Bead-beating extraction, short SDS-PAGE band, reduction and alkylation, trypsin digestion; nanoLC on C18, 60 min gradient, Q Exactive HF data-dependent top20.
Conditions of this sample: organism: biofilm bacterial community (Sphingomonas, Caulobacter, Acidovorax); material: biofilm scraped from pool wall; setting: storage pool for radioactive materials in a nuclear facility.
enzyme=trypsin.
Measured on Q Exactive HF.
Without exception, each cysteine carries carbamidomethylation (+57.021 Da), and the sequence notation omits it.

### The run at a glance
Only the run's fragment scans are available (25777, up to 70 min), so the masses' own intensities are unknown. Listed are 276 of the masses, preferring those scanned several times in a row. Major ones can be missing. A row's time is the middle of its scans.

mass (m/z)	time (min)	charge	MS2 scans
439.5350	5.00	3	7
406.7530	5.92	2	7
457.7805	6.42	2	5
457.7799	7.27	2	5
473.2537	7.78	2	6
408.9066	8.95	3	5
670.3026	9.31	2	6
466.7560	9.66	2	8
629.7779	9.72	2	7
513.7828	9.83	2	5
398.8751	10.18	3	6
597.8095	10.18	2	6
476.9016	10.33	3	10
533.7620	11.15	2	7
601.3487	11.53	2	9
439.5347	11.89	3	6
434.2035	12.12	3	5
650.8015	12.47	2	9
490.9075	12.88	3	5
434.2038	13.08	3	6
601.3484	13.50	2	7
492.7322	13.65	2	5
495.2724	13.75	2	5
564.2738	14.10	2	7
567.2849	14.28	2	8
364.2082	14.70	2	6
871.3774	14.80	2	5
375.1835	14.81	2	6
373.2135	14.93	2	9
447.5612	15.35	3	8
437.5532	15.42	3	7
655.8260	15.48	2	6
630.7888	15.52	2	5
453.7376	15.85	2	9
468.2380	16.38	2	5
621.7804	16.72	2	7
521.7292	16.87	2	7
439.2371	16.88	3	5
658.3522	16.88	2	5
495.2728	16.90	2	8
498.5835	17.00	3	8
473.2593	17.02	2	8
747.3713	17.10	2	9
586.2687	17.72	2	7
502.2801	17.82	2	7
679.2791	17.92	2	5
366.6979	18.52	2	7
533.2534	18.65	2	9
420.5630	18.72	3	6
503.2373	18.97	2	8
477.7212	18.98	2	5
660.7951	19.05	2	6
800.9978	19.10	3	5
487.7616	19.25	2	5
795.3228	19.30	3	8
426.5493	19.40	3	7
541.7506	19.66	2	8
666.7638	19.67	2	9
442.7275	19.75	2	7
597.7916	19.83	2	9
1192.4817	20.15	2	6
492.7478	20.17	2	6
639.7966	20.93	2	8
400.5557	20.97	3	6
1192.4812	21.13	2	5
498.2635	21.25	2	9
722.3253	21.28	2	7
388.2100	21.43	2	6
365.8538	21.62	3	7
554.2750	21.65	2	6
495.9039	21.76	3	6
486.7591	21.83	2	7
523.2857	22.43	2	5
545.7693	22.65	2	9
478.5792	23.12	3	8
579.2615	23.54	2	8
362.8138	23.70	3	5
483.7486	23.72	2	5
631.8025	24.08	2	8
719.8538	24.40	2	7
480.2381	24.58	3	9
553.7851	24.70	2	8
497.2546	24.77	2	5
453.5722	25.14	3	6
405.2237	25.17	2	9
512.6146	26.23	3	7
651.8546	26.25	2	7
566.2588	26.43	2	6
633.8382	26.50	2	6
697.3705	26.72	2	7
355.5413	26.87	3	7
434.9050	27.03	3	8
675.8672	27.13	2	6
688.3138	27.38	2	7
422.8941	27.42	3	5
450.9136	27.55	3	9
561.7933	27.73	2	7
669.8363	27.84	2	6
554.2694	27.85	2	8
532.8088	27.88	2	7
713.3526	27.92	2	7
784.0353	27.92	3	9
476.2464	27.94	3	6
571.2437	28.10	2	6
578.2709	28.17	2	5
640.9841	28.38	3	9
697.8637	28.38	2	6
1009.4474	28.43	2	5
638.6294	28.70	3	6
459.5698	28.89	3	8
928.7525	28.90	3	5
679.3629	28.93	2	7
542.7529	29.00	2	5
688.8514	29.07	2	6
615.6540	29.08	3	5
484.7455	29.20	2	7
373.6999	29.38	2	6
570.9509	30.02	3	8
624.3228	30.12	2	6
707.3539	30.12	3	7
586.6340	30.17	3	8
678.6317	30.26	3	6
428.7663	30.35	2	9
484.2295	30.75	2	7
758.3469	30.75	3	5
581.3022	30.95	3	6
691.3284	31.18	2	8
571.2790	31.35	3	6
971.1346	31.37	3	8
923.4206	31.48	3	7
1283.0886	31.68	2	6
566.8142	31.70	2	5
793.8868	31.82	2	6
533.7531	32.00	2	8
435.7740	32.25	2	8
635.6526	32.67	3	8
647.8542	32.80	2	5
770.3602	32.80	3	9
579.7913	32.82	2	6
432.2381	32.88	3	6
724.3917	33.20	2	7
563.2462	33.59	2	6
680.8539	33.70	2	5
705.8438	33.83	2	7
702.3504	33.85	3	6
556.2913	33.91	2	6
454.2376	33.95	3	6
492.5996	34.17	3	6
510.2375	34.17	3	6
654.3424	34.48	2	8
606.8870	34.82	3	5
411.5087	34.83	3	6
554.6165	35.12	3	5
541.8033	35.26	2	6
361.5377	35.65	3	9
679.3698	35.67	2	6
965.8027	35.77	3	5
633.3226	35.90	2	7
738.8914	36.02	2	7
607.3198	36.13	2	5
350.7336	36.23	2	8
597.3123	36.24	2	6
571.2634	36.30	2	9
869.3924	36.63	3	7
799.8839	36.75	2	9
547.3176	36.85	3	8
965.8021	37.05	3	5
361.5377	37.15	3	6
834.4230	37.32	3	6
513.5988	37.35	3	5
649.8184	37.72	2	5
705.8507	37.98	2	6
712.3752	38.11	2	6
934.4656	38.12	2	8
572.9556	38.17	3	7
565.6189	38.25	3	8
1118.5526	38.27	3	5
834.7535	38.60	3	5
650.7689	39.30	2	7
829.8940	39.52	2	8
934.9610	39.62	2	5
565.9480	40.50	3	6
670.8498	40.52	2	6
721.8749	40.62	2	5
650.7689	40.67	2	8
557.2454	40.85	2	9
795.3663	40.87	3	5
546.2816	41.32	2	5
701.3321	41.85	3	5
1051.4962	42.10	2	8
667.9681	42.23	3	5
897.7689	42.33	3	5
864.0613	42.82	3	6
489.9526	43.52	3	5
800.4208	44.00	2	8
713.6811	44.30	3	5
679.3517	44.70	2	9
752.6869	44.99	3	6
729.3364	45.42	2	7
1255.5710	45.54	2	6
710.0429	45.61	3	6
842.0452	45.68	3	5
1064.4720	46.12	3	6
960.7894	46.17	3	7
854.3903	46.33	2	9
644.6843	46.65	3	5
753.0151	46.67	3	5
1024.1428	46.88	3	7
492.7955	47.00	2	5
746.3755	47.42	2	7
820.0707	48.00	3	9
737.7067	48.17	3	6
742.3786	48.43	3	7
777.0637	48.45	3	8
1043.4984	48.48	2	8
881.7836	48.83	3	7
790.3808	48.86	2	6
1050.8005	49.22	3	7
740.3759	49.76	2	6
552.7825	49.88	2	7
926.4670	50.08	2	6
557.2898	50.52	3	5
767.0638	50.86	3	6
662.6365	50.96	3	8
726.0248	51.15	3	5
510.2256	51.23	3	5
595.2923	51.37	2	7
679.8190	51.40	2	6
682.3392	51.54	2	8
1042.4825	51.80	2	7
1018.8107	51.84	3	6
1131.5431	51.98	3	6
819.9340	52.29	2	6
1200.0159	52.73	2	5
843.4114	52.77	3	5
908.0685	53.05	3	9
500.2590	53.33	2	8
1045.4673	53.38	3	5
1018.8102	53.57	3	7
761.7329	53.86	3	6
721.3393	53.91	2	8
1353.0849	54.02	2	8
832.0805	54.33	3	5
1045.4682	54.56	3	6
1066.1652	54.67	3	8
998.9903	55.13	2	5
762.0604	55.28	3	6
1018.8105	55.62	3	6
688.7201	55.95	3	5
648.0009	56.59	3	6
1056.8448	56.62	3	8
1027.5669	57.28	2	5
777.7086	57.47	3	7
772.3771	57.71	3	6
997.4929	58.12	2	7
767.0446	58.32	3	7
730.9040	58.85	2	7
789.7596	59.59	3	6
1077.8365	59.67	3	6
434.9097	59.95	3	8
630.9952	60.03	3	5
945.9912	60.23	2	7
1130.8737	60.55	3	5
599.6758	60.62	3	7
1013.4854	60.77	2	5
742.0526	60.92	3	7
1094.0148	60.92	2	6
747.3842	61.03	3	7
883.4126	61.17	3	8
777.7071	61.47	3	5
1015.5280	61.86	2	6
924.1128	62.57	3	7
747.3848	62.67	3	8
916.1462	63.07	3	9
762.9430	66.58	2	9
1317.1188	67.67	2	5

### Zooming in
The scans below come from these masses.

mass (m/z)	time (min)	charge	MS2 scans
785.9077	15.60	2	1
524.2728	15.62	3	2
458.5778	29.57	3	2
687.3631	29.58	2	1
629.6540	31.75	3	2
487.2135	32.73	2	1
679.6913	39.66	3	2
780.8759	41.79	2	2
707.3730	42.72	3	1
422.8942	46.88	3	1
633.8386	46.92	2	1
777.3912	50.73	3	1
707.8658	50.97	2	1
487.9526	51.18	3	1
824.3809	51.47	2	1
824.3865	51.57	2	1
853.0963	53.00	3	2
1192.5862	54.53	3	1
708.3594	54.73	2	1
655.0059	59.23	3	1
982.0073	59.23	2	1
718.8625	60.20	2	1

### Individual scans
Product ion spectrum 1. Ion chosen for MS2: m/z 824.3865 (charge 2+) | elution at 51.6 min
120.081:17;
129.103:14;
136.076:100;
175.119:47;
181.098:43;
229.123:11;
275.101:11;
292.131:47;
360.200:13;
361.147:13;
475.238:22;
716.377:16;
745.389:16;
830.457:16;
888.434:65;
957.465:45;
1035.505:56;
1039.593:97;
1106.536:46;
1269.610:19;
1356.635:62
Peak identities:
ion	m/z
y1 +R	175.119
y3 +NW	475.238
y7	888.434
y8 +F	1035.505
y9 +A	1106.536
y10 +Y	1269.610
y11 +S	1356.635
b2 +YQ	292.131
b2-17	275.101
b3-18	361.147
imm F	120.081
imm Y	136.076
Plausible peptides:
* YQSYAFGIQDNWR, very likely

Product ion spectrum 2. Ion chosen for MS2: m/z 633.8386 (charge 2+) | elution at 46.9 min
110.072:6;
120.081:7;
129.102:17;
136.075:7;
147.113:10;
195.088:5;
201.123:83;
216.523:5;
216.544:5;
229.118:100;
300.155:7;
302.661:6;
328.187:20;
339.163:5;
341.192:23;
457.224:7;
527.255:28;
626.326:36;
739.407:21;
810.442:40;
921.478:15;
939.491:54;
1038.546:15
Peak identities:
ion	m/z
y1 +K	147.113
y3 +GH	341.192
y5 +AD	527.255
y6 +V	626.326
y7 +L	739.407
y8 +A	810.442
y9 +E	939.491
y10 +V	1038.546
b2 +DL	229.118
b3 +V	328.187
b4 +E	457.224
y1-18	129.102
y9-18	921.478
a2	201.123
int GH	195.088
int VEA	300.155
imm H	110.072
Plausible peptides:
* DLVEALVADGHK, near certain

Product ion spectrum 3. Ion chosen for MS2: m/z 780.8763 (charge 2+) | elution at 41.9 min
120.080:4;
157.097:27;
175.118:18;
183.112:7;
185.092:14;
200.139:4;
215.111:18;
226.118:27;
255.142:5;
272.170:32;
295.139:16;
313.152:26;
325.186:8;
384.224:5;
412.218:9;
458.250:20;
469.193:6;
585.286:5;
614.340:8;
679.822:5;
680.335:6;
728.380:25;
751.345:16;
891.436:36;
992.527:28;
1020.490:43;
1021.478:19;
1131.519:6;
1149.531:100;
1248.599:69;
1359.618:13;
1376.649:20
Peak identities:
ion	m/z
y1 +R	175.118
y2 +P	272.170
y3 +W	458.250
y5 +GV	614.340
y6 +N	728.380
y8 +EY	1020.490
y9 +E	1149.531
y10 +V	1248.599
y11 +Q	1376.649
b2 +SP	185.092
b3 +Q	313.152
b4 +V	412.218
y2-17	255.142
y9-18	1131.519
y11-17	1359.618
y11-18^2+	679.822
b3-18	295.139
a2	157.097
a4	384.224
int PQ	226.118
int PQV	325.186
Plausible peptides:
* SPQVEEYNGVWPR, near certain

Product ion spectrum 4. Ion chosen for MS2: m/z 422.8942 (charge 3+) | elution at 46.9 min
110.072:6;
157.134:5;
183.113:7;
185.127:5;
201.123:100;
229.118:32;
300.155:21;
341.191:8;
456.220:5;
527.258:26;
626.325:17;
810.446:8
Same neutral mass as scan 2, in a different charge state and at about the same time. Shared peaks include scan 2's b2, y3, y5, y6 and y8.
Peak identities:
ion	m/z
y3 +GHK	341.191
y4 +D	456.220
y5 +A	527.258
y6 +V	626.325
y8 +AL	810.446
b2 +DL	229.118
a2	201.123
int AL-28	157.134
int AL	185.127
int VEA	300.155
imm H	110.072
Plausible peptides:
* DLVEALVADGHK, near certain

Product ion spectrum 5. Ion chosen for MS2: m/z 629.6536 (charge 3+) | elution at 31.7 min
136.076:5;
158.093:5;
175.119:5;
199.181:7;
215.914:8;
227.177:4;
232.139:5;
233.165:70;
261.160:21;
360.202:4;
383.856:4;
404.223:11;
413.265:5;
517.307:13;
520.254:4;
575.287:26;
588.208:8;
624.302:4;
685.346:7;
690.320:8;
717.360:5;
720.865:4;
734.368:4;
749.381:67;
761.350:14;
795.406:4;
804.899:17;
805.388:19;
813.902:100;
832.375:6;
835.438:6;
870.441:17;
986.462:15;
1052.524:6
Peak identities:
ion	m/z
y1 +R	175.119
y2 +G	232.139
y3 +Q	360.202
y5 +SQ	575.287
y6 +D	690.320
y7 +A	761.350
y8 +A	832.375
y10 +PG	986.462
y13^2+ +LRN	685.346
y14^2+ +A	720.865
y15^2+ +G	749.381
y16^2+ +E	813.902
y17^2+ +L	870.441
b2 +FL	261.160
y1-17	158.093
y16-18^2+	804.899
y16-17^2+	805.388
a2	233.165
Plausible peptides:
* FLEGALRNPGAADSQQGR, near certain

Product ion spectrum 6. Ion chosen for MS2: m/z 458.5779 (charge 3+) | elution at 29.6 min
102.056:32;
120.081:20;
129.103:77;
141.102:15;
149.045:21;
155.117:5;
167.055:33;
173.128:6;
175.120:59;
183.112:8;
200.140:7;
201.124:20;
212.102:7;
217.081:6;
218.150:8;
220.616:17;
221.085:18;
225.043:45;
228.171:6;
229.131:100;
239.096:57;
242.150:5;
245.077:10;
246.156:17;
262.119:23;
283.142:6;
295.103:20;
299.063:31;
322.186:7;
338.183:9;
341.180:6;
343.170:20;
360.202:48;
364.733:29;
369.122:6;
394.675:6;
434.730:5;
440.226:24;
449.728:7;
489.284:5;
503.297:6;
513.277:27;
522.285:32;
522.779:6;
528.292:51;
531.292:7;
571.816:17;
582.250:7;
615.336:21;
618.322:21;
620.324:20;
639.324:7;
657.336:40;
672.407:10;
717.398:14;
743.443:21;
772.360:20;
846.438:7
Peak identities:
ion	m/z
y1 +R	175.120
y2 +A	246.156
y3 +N	360.202
y4^2+ +P	229.131
y5 +A	528.292
y6 +E	657.336
y7 +D	772.360
b2 +VK	228.171
b4 +FN	489.284
b6 +LD	717.398
b7 +E	846.438
y3-17	343.170
y4-17	440.226
y4-17^2+	220.616
y6-18	639.324
int APN	283.142
int KFNL	503.297
imm E	102.056
imm F	120.081
Plausible peptides:
* VKFNLDEAPNAR, near certain

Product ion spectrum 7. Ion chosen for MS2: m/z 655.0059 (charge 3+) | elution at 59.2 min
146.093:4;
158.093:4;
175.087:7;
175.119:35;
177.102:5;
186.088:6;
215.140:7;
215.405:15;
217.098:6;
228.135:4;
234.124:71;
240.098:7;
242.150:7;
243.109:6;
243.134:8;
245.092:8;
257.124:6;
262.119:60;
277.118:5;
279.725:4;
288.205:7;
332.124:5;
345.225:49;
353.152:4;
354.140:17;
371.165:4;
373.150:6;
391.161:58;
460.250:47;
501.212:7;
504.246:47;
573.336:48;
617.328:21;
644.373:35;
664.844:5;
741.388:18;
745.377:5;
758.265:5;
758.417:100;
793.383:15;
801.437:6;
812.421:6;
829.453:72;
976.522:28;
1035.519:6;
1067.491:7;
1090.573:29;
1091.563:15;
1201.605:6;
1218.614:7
Peak identities:
ion	m/z
y1 +R	175.119
y3 +AV	345.225
y4 +D	460.250
y5 +I	573.336
y6 +A	644.373
y7 +N	758.417
y8 +A	829.453
y9 +F	976.522
y10 +N	1090.573
y11 +Q	1218.614
b2 +NF	262.119
b3 +E	391.161
b4 +L	504.246
b5 +I	617.328
y1-17	158.093
y7-17	741.388
y8-17	812.421
y11-17	1201.605
y12-18^2+	664.844
b2-17	245.092
b3-18	373.150
a2	234.124
int AN	186.088
int EL-28	215.140
int IQ	242.150
int QN	243.109
int EL	243.134
int QQ	257.124
int FE	277.118
int QQN	371.165
Plausible peptides:
* NFELIQQNFANAIDAVR, near certain

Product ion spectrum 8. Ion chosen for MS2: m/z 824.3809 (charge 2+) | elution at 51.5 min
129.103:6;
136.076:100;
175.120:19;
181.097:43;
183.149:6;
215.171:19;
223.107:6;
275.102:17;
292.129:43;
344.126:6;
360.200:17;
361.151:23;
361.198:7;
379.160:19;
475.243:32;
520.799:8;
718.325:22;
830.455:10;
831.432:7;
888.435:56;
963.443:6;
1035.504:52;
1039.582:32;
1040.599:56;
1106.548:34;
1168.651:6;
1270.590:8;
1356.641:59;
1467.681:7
Same precursor as scan 1 and at about the same time. Shared peaks include that scan's b2, y1, y3, y7, y8, y9 and y11.
Peak identities:
ion	m/z
y1 +R	175.120
y2 +W	361.198
y3 +N	475.243
y5 +QD	718.325
y7 +GI	888.435
y8 +F	1035.504
y9 +A	1106.548
y11 +SY	1356.641
b2 +YQ	292.129
b3 +S	379.160
y12-17	1467.681
b2-17	275.102
b3-18	361.151
imm Y	136.076
Plausible peptides:
* YQSYAFGIQDNWR, near certain

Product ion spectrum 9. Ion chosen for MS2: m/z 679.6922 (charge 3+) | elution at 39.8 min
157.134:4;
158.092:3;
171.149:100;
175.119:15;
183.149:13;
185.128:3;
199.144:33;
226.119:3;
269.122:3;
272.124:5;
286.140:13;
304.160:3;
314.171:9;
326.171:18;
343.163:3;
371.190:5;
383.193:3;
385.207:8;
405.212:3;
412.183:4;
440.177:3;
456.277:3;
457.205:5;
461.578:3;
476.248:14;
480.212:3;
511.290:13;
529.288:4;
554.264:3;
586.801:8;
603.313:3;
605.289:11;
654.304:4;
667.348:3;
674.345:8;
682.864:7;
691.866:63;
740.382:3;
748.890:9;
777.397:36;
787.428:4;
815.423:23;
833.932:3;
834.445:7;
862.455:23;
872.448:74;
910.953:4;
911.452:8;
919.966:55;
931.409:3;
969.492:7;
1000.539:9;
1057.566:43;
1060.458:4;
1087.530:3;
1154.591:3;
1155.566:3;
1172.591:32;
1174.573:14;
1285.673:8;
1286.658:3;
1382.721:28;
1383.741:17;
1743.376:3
Peak identities:
ion	m/z
y1 +R	175.119
y2 +E	304.160
y3 +T	405.212
y4 +A	476.248
y5 +E	605.289
y7 +PI	815.423
y8 +G	872.448
y9 +K	1000.539
y10 +G	1057.566
y10^2+	529.288
y11 +D	1172.591
y11^2+	586.801
y12 +I	1285.673
y13 +P	1382.721
y13^2+	691.866
y14^2+ +N	748.890
y15^2+ +G	777.397
y16^2+ +L	833.932
y17^2+ +G	862.455
y18^2+ +D	919.966
y19^2+ +V	969.492
b2 +VV	199.144
b3 +D	314.171
b4 +G	371.190
y1-17	158.092
y11-18	1154.591
y11-17	1155.566
y13-18^2+	682.864
y14-17^2+	740.382
y18-18^2+	910.953
y18-17^2+	911.452
b13-17^2+	603.313
a2	171.149
int GNP	269.122
int VDG	272.124
int DGL	286.140
int PID	326.171
int DGLG	343.163
int PIDG	383.193
int VDGL	385.207
int PIDGK	511.290
Plausible peptides:
* VVDGLGNPIDGKGPIEATER, near certain

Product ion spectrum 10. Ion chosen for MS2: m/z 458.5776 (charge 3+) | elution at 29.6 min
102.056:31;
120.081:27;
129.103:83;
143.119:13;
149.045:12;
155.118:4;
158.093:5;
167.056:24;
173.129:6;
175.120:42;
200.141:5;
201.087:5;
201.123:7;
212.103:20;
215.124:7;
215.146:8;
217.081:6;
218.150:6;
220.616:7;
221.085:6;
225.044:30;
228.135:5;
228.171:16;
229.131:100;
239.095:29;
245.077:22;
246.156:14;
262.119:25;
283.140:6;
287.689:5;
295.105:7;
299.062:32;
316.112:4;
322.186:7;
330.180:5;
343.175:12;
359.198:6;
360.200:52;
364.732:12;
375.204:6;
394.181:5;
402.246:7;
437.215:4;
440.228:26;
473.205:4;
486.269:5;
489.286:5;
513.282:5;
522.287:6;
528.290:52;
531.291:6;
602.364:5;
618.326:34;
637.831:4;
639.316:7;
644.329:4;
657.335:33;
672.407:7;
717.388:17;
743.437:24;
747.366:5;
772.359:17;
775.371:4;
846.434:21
The same precursor as scan 6 and at about the same time. Shared peaks include scan 6's b7, y1, y2, y3, y4^2+, y5, y6 and y7.
Peak identities:
ion	m/z
y1 +R	175.120
y2 +A	246.156
y3 +N	360.200
y4^2+ +P	229.131
y5 +A	528.290
y6 +E	657.335
y7 +D	772.359
y11^2+	637.831
b2 +VK	228.171
b4 +FN	489.286
b5 +L	602.364
b6 +D	717.388
b6^2+	359.198
b7 +E	846.434
y1-17	158.093
y3-17	343.175
y4-17	440.228
y4-17^2+	220.616
y6-18	639.316
int NL-28	200.141
int EA	201.087
int PN	212.103
int DE-28	217.081
int NL	228.135
int DE	245.077
int FN	262.119
int APN	283.140
int DEA	316.112
int FNL	375.204
imm E	102.056
imm F	120.081
Plausible peptides:
* VKFNLDEAPNAR, near certain

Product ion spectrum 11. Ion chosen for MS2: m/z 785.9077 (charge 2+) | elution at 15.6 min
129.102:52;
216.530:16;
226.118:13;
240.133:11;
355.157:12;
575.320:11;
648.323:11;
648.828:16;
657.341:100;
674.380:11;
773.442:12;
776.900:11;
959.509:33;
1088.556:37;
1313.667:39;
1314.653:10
Peak identities:
ion	m/z
y7	575.320
y8 +V	674.380
y9 +V	773.442
y11 +GE	959.509
y12 +E	1088.556
y14 +PQ	1313.667
y14^2+	657.341
b13^2+	648.828
y1-18	129.102
y14-18^2+	648.323
b2-18	240.133
precursor-18^2+	776.900
int PQ	226.118
Plausible peptides:
* EKPQEGEVVAAGTGAK, very likely

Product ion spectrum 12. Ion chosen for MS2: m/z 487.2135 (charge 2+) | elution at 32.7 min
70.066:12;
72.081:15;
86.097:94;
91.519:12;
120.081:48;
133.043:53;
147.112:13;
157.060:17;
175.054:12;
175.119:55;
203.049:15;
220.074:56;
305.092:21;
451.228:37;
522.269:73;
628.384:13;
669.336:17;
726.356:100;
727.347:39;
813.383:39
Peak identities:
ion	m/z
y1 +R	175.119
y3 +FE	451.228
y4 +A	522.269
y5 +F	669.336
y6 +G	726.356
y7 +S	813.383
b3 +CSG	305.092
a1	133.043
a2	220.074
imm F	120.081
Plausible peptides:
* CSGFAFER, near certain

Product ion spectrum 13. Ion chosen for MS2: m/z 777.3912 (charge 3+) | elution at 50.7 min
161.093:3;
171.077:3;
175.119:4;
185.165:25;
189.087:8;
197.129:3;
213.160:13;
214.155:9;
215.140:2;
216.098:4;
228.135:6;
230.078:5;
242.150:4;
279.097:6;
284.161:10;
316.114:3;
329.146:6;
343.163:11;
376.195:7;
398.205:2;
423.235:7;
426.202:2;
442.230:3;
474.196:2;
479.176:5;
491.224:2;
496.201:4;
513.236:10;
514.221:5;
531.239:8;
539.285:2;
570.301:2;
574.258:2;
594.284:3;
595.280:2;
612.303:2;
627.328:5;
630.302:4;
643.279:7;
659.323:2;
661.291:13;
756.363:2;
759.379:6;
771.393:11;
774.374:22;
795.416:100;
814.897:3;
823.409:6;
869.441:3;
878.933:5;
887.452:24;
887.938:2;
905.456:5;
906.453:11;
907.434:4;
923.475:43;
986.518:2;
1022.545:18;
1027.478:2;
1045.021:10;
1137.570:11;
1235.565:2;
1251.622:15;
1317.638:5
Peak identities:
ion	m/z
y12	1317.638
y12^2+	659.323
y14^2+ +SI	759.379
y15^2+ +Q	823.409
y16^2+ +Q	887.452
y19^2+ +SN[Deamidated]L	1045.021
b2 +QI	242.150
b16^2+	878.933
y15-17^2+	814.897
b4-18	426.202
b5-18	539.285
b19-17^2+	1027.478
a2	214.155
precursor-18^3+	771.393
Plausible peptides:
* QISN[Deamidated]LQQSISDAEQRGENALK, toss-up
* QISNLQ[Deamidated]QSISDAEQRGENALK, long shot

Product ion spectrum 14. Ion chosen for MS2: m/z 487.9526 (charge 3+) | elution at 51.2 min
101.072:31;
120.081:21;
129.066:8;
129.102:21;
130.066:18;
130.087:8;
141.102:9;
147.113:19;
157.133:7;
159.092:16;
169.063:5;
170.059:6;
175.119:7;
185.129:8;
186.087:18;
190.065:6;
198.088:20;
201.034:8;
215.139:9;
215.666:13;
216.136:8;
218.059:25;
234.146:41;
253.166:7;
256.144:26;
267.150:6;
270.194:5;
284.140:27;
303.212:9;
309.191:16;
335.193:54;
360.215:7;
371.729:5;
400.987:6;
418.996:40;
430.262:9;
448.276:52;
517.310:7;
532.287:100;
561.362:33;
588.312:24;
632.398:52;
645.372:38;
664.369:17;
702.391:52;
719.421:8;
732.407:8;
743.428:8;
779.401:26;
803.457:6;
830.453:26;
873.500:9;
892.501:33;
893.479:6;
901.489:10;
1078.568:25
Peak identities:
ion	m/z
y1 +K	147.113
y2 +S	234.146
y3 +T	335.193
y4 +L	448.276
y5 +I	561.362
y6 +A	632.398
b2 +IR	270.194
b4 +FD	532.287
b5 +L	645.372
b6 +G	702.391
b7 +Q	830.453
b8 +A	901.489
y1-18	129.102
y1-17	130.087
y2-18	216.136
y4-18	430.262
y7-17	743.428
y7-18^2+	371.729
b2-17	253.166
a8	873.500
int AI-28	157.133
int AI	185.129
int GQ	186.087
int LT	215.139
imm Q	101.072
imm F	120.081
Plausible peptides:
* IRFDLGQAILTSK, near certain

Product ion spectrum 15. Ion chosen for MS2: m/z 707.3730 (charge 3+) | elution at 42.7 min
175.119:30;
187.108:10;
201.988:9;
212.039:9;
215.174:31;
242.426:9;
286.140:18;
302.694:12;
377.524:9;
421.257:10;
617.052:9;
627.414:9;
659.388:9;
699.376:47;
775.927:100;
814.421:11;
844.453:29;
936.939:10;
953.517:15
Peak identities:
ion	m/z
y1 +R	175.119
y3 +FV	421.257
y13^2+	775.927
y14^2+ +H	844.453
y16^2+ +AF	953.517
b3 +DVA	286.140
a2	187.108
Plausible peptides:
* DVAFHPVTDRPLHVDFVR, very likely

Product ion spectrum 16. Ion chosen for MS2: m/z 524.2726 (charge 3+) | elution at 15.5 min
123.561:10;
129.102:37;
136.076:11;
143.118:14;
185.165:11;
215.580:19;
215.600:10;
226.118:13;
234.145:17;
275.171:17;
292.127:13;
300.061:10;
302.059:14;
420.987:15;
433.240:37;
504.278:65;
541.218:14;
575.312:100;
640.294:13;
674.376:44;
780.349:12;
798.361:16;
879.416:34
Peak identities:
ion	m/z
y3 +GAK	275.171
y5 +GT	433.240
y6 +A	504.278
y7 +A	575.312
y8 +V	674.376
b7	798.361
y1-18	129.102
b7-18	780.349
b8-18	879.416
int PQ	226.118
int PQEGEV	640.294
Plausible peptides:
* EKPQEGEVVAAGTGAK, very likely

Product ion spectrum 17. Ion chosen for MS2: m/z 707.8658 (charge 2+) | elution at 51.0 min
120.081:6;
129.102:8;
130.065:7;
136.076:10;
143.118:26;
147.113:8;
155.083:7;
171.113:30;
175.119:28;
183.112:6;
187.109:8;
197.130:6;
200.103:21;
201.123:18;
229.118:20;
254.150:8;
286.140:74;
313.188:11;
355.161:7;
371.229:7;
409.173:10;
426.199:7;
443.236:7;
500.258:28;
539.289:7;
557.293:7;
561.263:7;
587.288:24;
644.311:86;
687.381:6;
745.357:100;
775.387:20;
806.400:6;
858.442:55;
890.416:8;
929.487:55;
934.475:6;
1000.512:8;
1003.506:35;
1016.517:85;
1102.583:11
Peak identities:
ion	m/z
y1 +R	175.119
y4 +PNG	443.236
y5 +G	500.258
y6 +S	587.288
y7 +G	644.311
y8 +T	745.357
y9 +L	858.442
y10 +A	929.487
y11 +S	1016.517
b2 +GL	171.113
b3 +D	286.140
b6 +LSA	557.293
a2	143.118
int GP	155.083
int LS-18	183.112
int LS	201.123
int LD	229.118
Plausible peptides:
* GLDLSALTGSGPNGR, near certain

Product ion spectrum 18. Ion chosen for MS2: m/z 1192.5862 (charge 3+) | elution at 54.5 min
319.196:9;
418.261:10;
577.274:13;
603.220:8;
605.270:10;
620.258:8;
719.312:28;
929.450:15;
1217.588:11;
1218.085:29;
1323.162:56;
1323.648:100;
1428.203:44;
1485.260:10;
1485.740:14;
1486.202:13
Peak identities:
ion	m/z
y3 +ATK	319.196
y4 +V	418.261
y24^2+	1217.588
y28^2+	1428.203
b6	605.270
b7 +N	719.312
b9 +PL	929.450
a6	577.274
y24^2+ iso1	1218.085
Plausible peptides:
* VPMGGYNPLPNPELAAARPGAYMGMGQTAENVATK picked at isotope +2, toss-up

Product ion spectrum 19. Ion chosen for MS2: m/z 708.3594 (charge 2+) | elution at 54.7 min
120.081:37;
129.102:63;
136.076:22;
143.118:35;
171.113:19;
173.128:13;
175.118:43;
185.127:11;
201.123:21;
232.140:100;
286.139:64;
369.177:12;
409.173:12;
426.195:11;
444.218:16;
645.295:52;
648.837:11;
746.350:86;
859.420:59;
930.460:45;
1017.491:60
Compared with scan 17, this peptide measures about 0.99 Da heavier. Recurring here: scan 17's b2, b3 and y1. Shifted by that mass: that scan's y4 to 444.218, y7 to 645.295, y8 to 746.350, y9 to 859.420, y10 to 930.460.
Peak identities:
ion	m/z
y1 +R	175.118
y2 +G	232.140
y4 +PN[Deamidated]	444.218
y7 +GSG	645.295
y8 +T	746.350
y9 +L	859.420
y10 +A	930.460
y11 +S	1017.491
b2 +GL	171.113
b3 +D	286.139
a2	143.118
int LS-28	173.128
int AL	185.127
int LS	201.123
Plausible peptides:
* GLDLSALTGSGPN[Deamidated]GR, near certain

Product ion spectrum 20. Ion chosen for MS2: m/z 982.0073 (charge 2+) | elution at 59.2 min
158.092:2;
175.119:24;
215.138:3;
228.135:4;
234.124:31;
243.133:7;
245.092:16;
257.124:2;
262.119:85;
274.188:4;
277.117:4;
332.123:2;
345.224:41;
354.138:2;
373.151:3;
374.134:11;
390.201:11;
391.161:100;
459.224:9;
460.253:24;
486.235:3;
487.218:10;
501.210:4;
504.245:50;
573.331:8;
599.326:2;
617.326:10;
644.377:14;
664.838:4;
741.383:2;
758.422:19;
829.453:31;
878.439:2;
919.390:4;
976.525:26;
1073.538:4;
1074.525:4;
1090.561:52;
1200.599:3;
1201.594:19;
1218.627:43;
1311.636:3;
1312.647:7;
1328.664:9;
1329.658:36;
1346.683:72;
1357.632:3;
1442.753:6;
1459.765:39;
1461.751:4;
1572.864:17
The same neutral mass as scan 7, in a different charge state and at about the same time. Shared peaks include that scan's y4, y5, y6, y7, y8, y9, y10 and y11.
Peak identities:
ion	m/z
y1 +R	175.119
y2 +V	274.188
y3 +A	345.224
y4 +D	460.253
y5 +I	573.331
y6 +A	644.377
y7 +N	758.422
y8 +A	829.453
y9 +F	976.525
y10 +N	1090.561
y11 +Q	1218.627
y12 +Q	1346.683
y13 +I	1459.765
y14 +L	1572.864
b2 +NF	262.119
b3 +E	391.161
b4 +L	504.245
b5 +I	617.326
y1-17	158.092
y7-17	741.383
y10-17	1073.538
y11-18	1200.599
y11-17	1201.594
y12-18	1328.664
y12-17	1329.658
y12-18^2+	664.838
y13-17	1442.753
b2-17	245.092
b3-18	373.151
b3-17	374.134
b4-18	486.235
b4-17	487.218
b5-18	599.326
a2	234.124
int EL-28	215.138
int EL	243.133
int QQ	257.124
int FE	277.117
int FEL	390.201
Plausible peptides:
* NFELIQQNFANAIDAVR, near certain

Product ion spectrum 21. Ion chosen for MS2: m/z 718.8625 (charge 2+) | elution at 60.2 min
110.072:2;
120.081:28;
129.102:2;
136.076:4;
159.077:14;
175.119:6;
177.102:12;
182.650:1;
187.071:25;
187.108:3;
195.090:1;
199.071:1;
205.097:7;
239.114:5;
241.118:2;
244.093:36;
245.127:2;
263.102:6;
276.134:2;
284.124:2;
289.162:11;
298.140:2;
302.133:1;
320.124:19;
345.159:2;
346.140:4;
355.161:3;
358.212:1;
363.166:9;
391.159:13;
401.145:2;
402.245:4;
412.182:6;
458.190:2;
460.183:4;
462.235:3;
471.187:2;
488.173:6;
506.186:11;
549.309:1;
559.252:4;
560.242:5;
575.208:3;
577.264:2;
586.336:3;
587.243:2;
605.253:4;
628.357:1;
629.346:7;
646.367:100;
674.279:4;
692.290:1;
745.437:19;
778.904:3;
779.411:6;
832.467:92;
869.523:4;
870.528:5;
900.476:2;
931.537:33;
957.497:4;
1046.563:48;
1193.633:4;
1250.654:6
Peak identities:
ion	m/z
y1 +R	175.119
y3 +GG	289.162
y4 +L	402.245
y5 +F	549.309
y6 +P	646.367
y7 +V	745.437
y8 +S	832.467
y9 +V	931.537
y10 +D	1046.563
y11 +F	1193.633
y12 +G	1250.654
b2 +DA	187.071
b3 +G	244.093
b4 +F	391.159
b5 +D	506.186
b6 +V	605.253
b7 +S	692.290
y6-17	629.346
b5-18	488.173
b6-18	587.243
b7-18	674.279
a2	159.077
a4	363.166
a6	577.264
int GF-28	177.102
int VS	187.108
int GF	205.097
int PF	245.127
int FD	263.102
int AGF	276.134
int DVS-18	284.124
int DVS	302.133
int GFD	320.124
int PFL	358.212
imm F	120.081
Plausible peptides:
* DAGFDVSVPFLGGR, near certain

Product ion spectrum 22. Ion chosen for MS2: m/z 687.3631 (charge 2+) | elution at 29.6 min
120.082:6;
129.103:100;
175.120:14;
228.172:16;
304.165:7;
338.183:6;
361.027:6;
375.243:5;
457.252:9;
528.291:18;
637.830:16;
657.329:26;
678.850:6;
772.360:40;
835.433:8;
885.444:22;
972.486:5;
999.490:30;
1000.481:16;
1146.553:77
The same neutral mass as scan 6, at another charge and at about the same time. Shared peaks include that scan's b2, y1, y5, y6 and y7.
Peak identities:
ion	m/z
y1 +R	175.120
y4 +PNA	457.252
y5 +A	528.291
y6 +E	657.329
y7 +D	772.360
y8 +L	885.444
y9 +N	999.490
y10 +F	1146.553
y11^2+ +K	637.830
b2 +VK	228.172
b3 +F	375.243
precursor-17^2+	678.850
imm F	120.082
Plausible peptides:
* VKFNLDEAPNAR, near certain

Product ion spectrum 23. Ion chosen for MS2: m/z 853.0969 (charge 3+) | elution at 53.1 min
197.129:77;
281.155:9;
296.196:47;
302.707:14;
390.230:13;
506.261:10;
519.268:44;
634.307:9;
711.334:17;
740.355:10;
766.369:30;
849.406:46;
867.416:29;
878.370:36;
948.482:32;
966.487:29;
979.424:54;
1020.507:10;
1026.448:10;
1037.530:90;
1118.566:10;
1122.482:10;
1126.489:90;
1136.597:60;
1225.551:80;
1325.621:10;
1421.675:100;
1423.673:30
Peak identities:
ion	m/z
y4	390.230
y5 +E	519.268
y6 +D	634.307
y8 +DE	878.370
y9 +T	979.424
y10 +F	1126.489
y11 +V	1225.551
y13 +PV	1421.675
y13^2+	711.334
b7	766.369
b8 +T	867.416
b9 +V	966.487
b10 +A	1037.530
b11 +V	1136.597
b8-18	849.406
b9-18	948.482
b11-18	1118.566
int VP	197.129
int VPV	296.196
Plausible peptides:
* IGEHETVTVAVPVVFTDEDESGVK, near certain

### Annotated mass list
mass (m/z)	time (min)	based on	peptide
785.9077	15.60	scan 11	EKPQEGEVVAAGTGAK
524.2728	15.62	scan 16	EKPQEGEVVAAGTGAK
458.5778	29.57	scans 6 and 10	VKFNLDEAPNAR
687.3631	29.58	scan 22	VKFNLDEAPNAR
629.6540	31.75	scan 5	FLEGALRNPGAADSQQGR
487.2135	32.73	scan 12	CSGFAFER
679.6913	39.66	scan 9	VVDGLGNPIDGKGPIEATER
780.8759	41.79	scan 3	SPQVEEYNGVWPR
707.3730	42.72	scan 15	DVAFHPVTDRPLHVDFVR
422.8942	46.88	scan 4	DLVEALVADGHK
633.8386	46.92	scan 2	DLVEALVADGHK
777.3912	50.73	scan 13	QISN[Deamidated]LQQSISDAEQRGENALK (only a guess)
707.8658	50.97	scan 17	GLDLSALTGSGPNGR
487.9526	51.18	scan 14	IRFDLGQAILTSK
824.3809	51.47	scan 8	YQSYAFGIQDNWR
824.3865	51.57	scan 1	YQSYAFGIQDNWR
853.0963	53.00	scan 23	IGEHETVTVAVPVVFTDEDESGVK
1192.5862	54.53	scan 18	VPMGGYNPLPNPELAAARPGAYMGMGQTAENVATK picked at isotope +2 (uncertain)
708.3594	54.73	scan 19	GLDLSALTGSGPN[Deamidated]GR
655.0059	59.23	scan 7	NFELIQQNFANAIDAVR
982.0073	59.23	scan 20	NFELIQQNFANAIDAVR
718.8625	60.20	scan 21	DAGFDVSVPFLGGR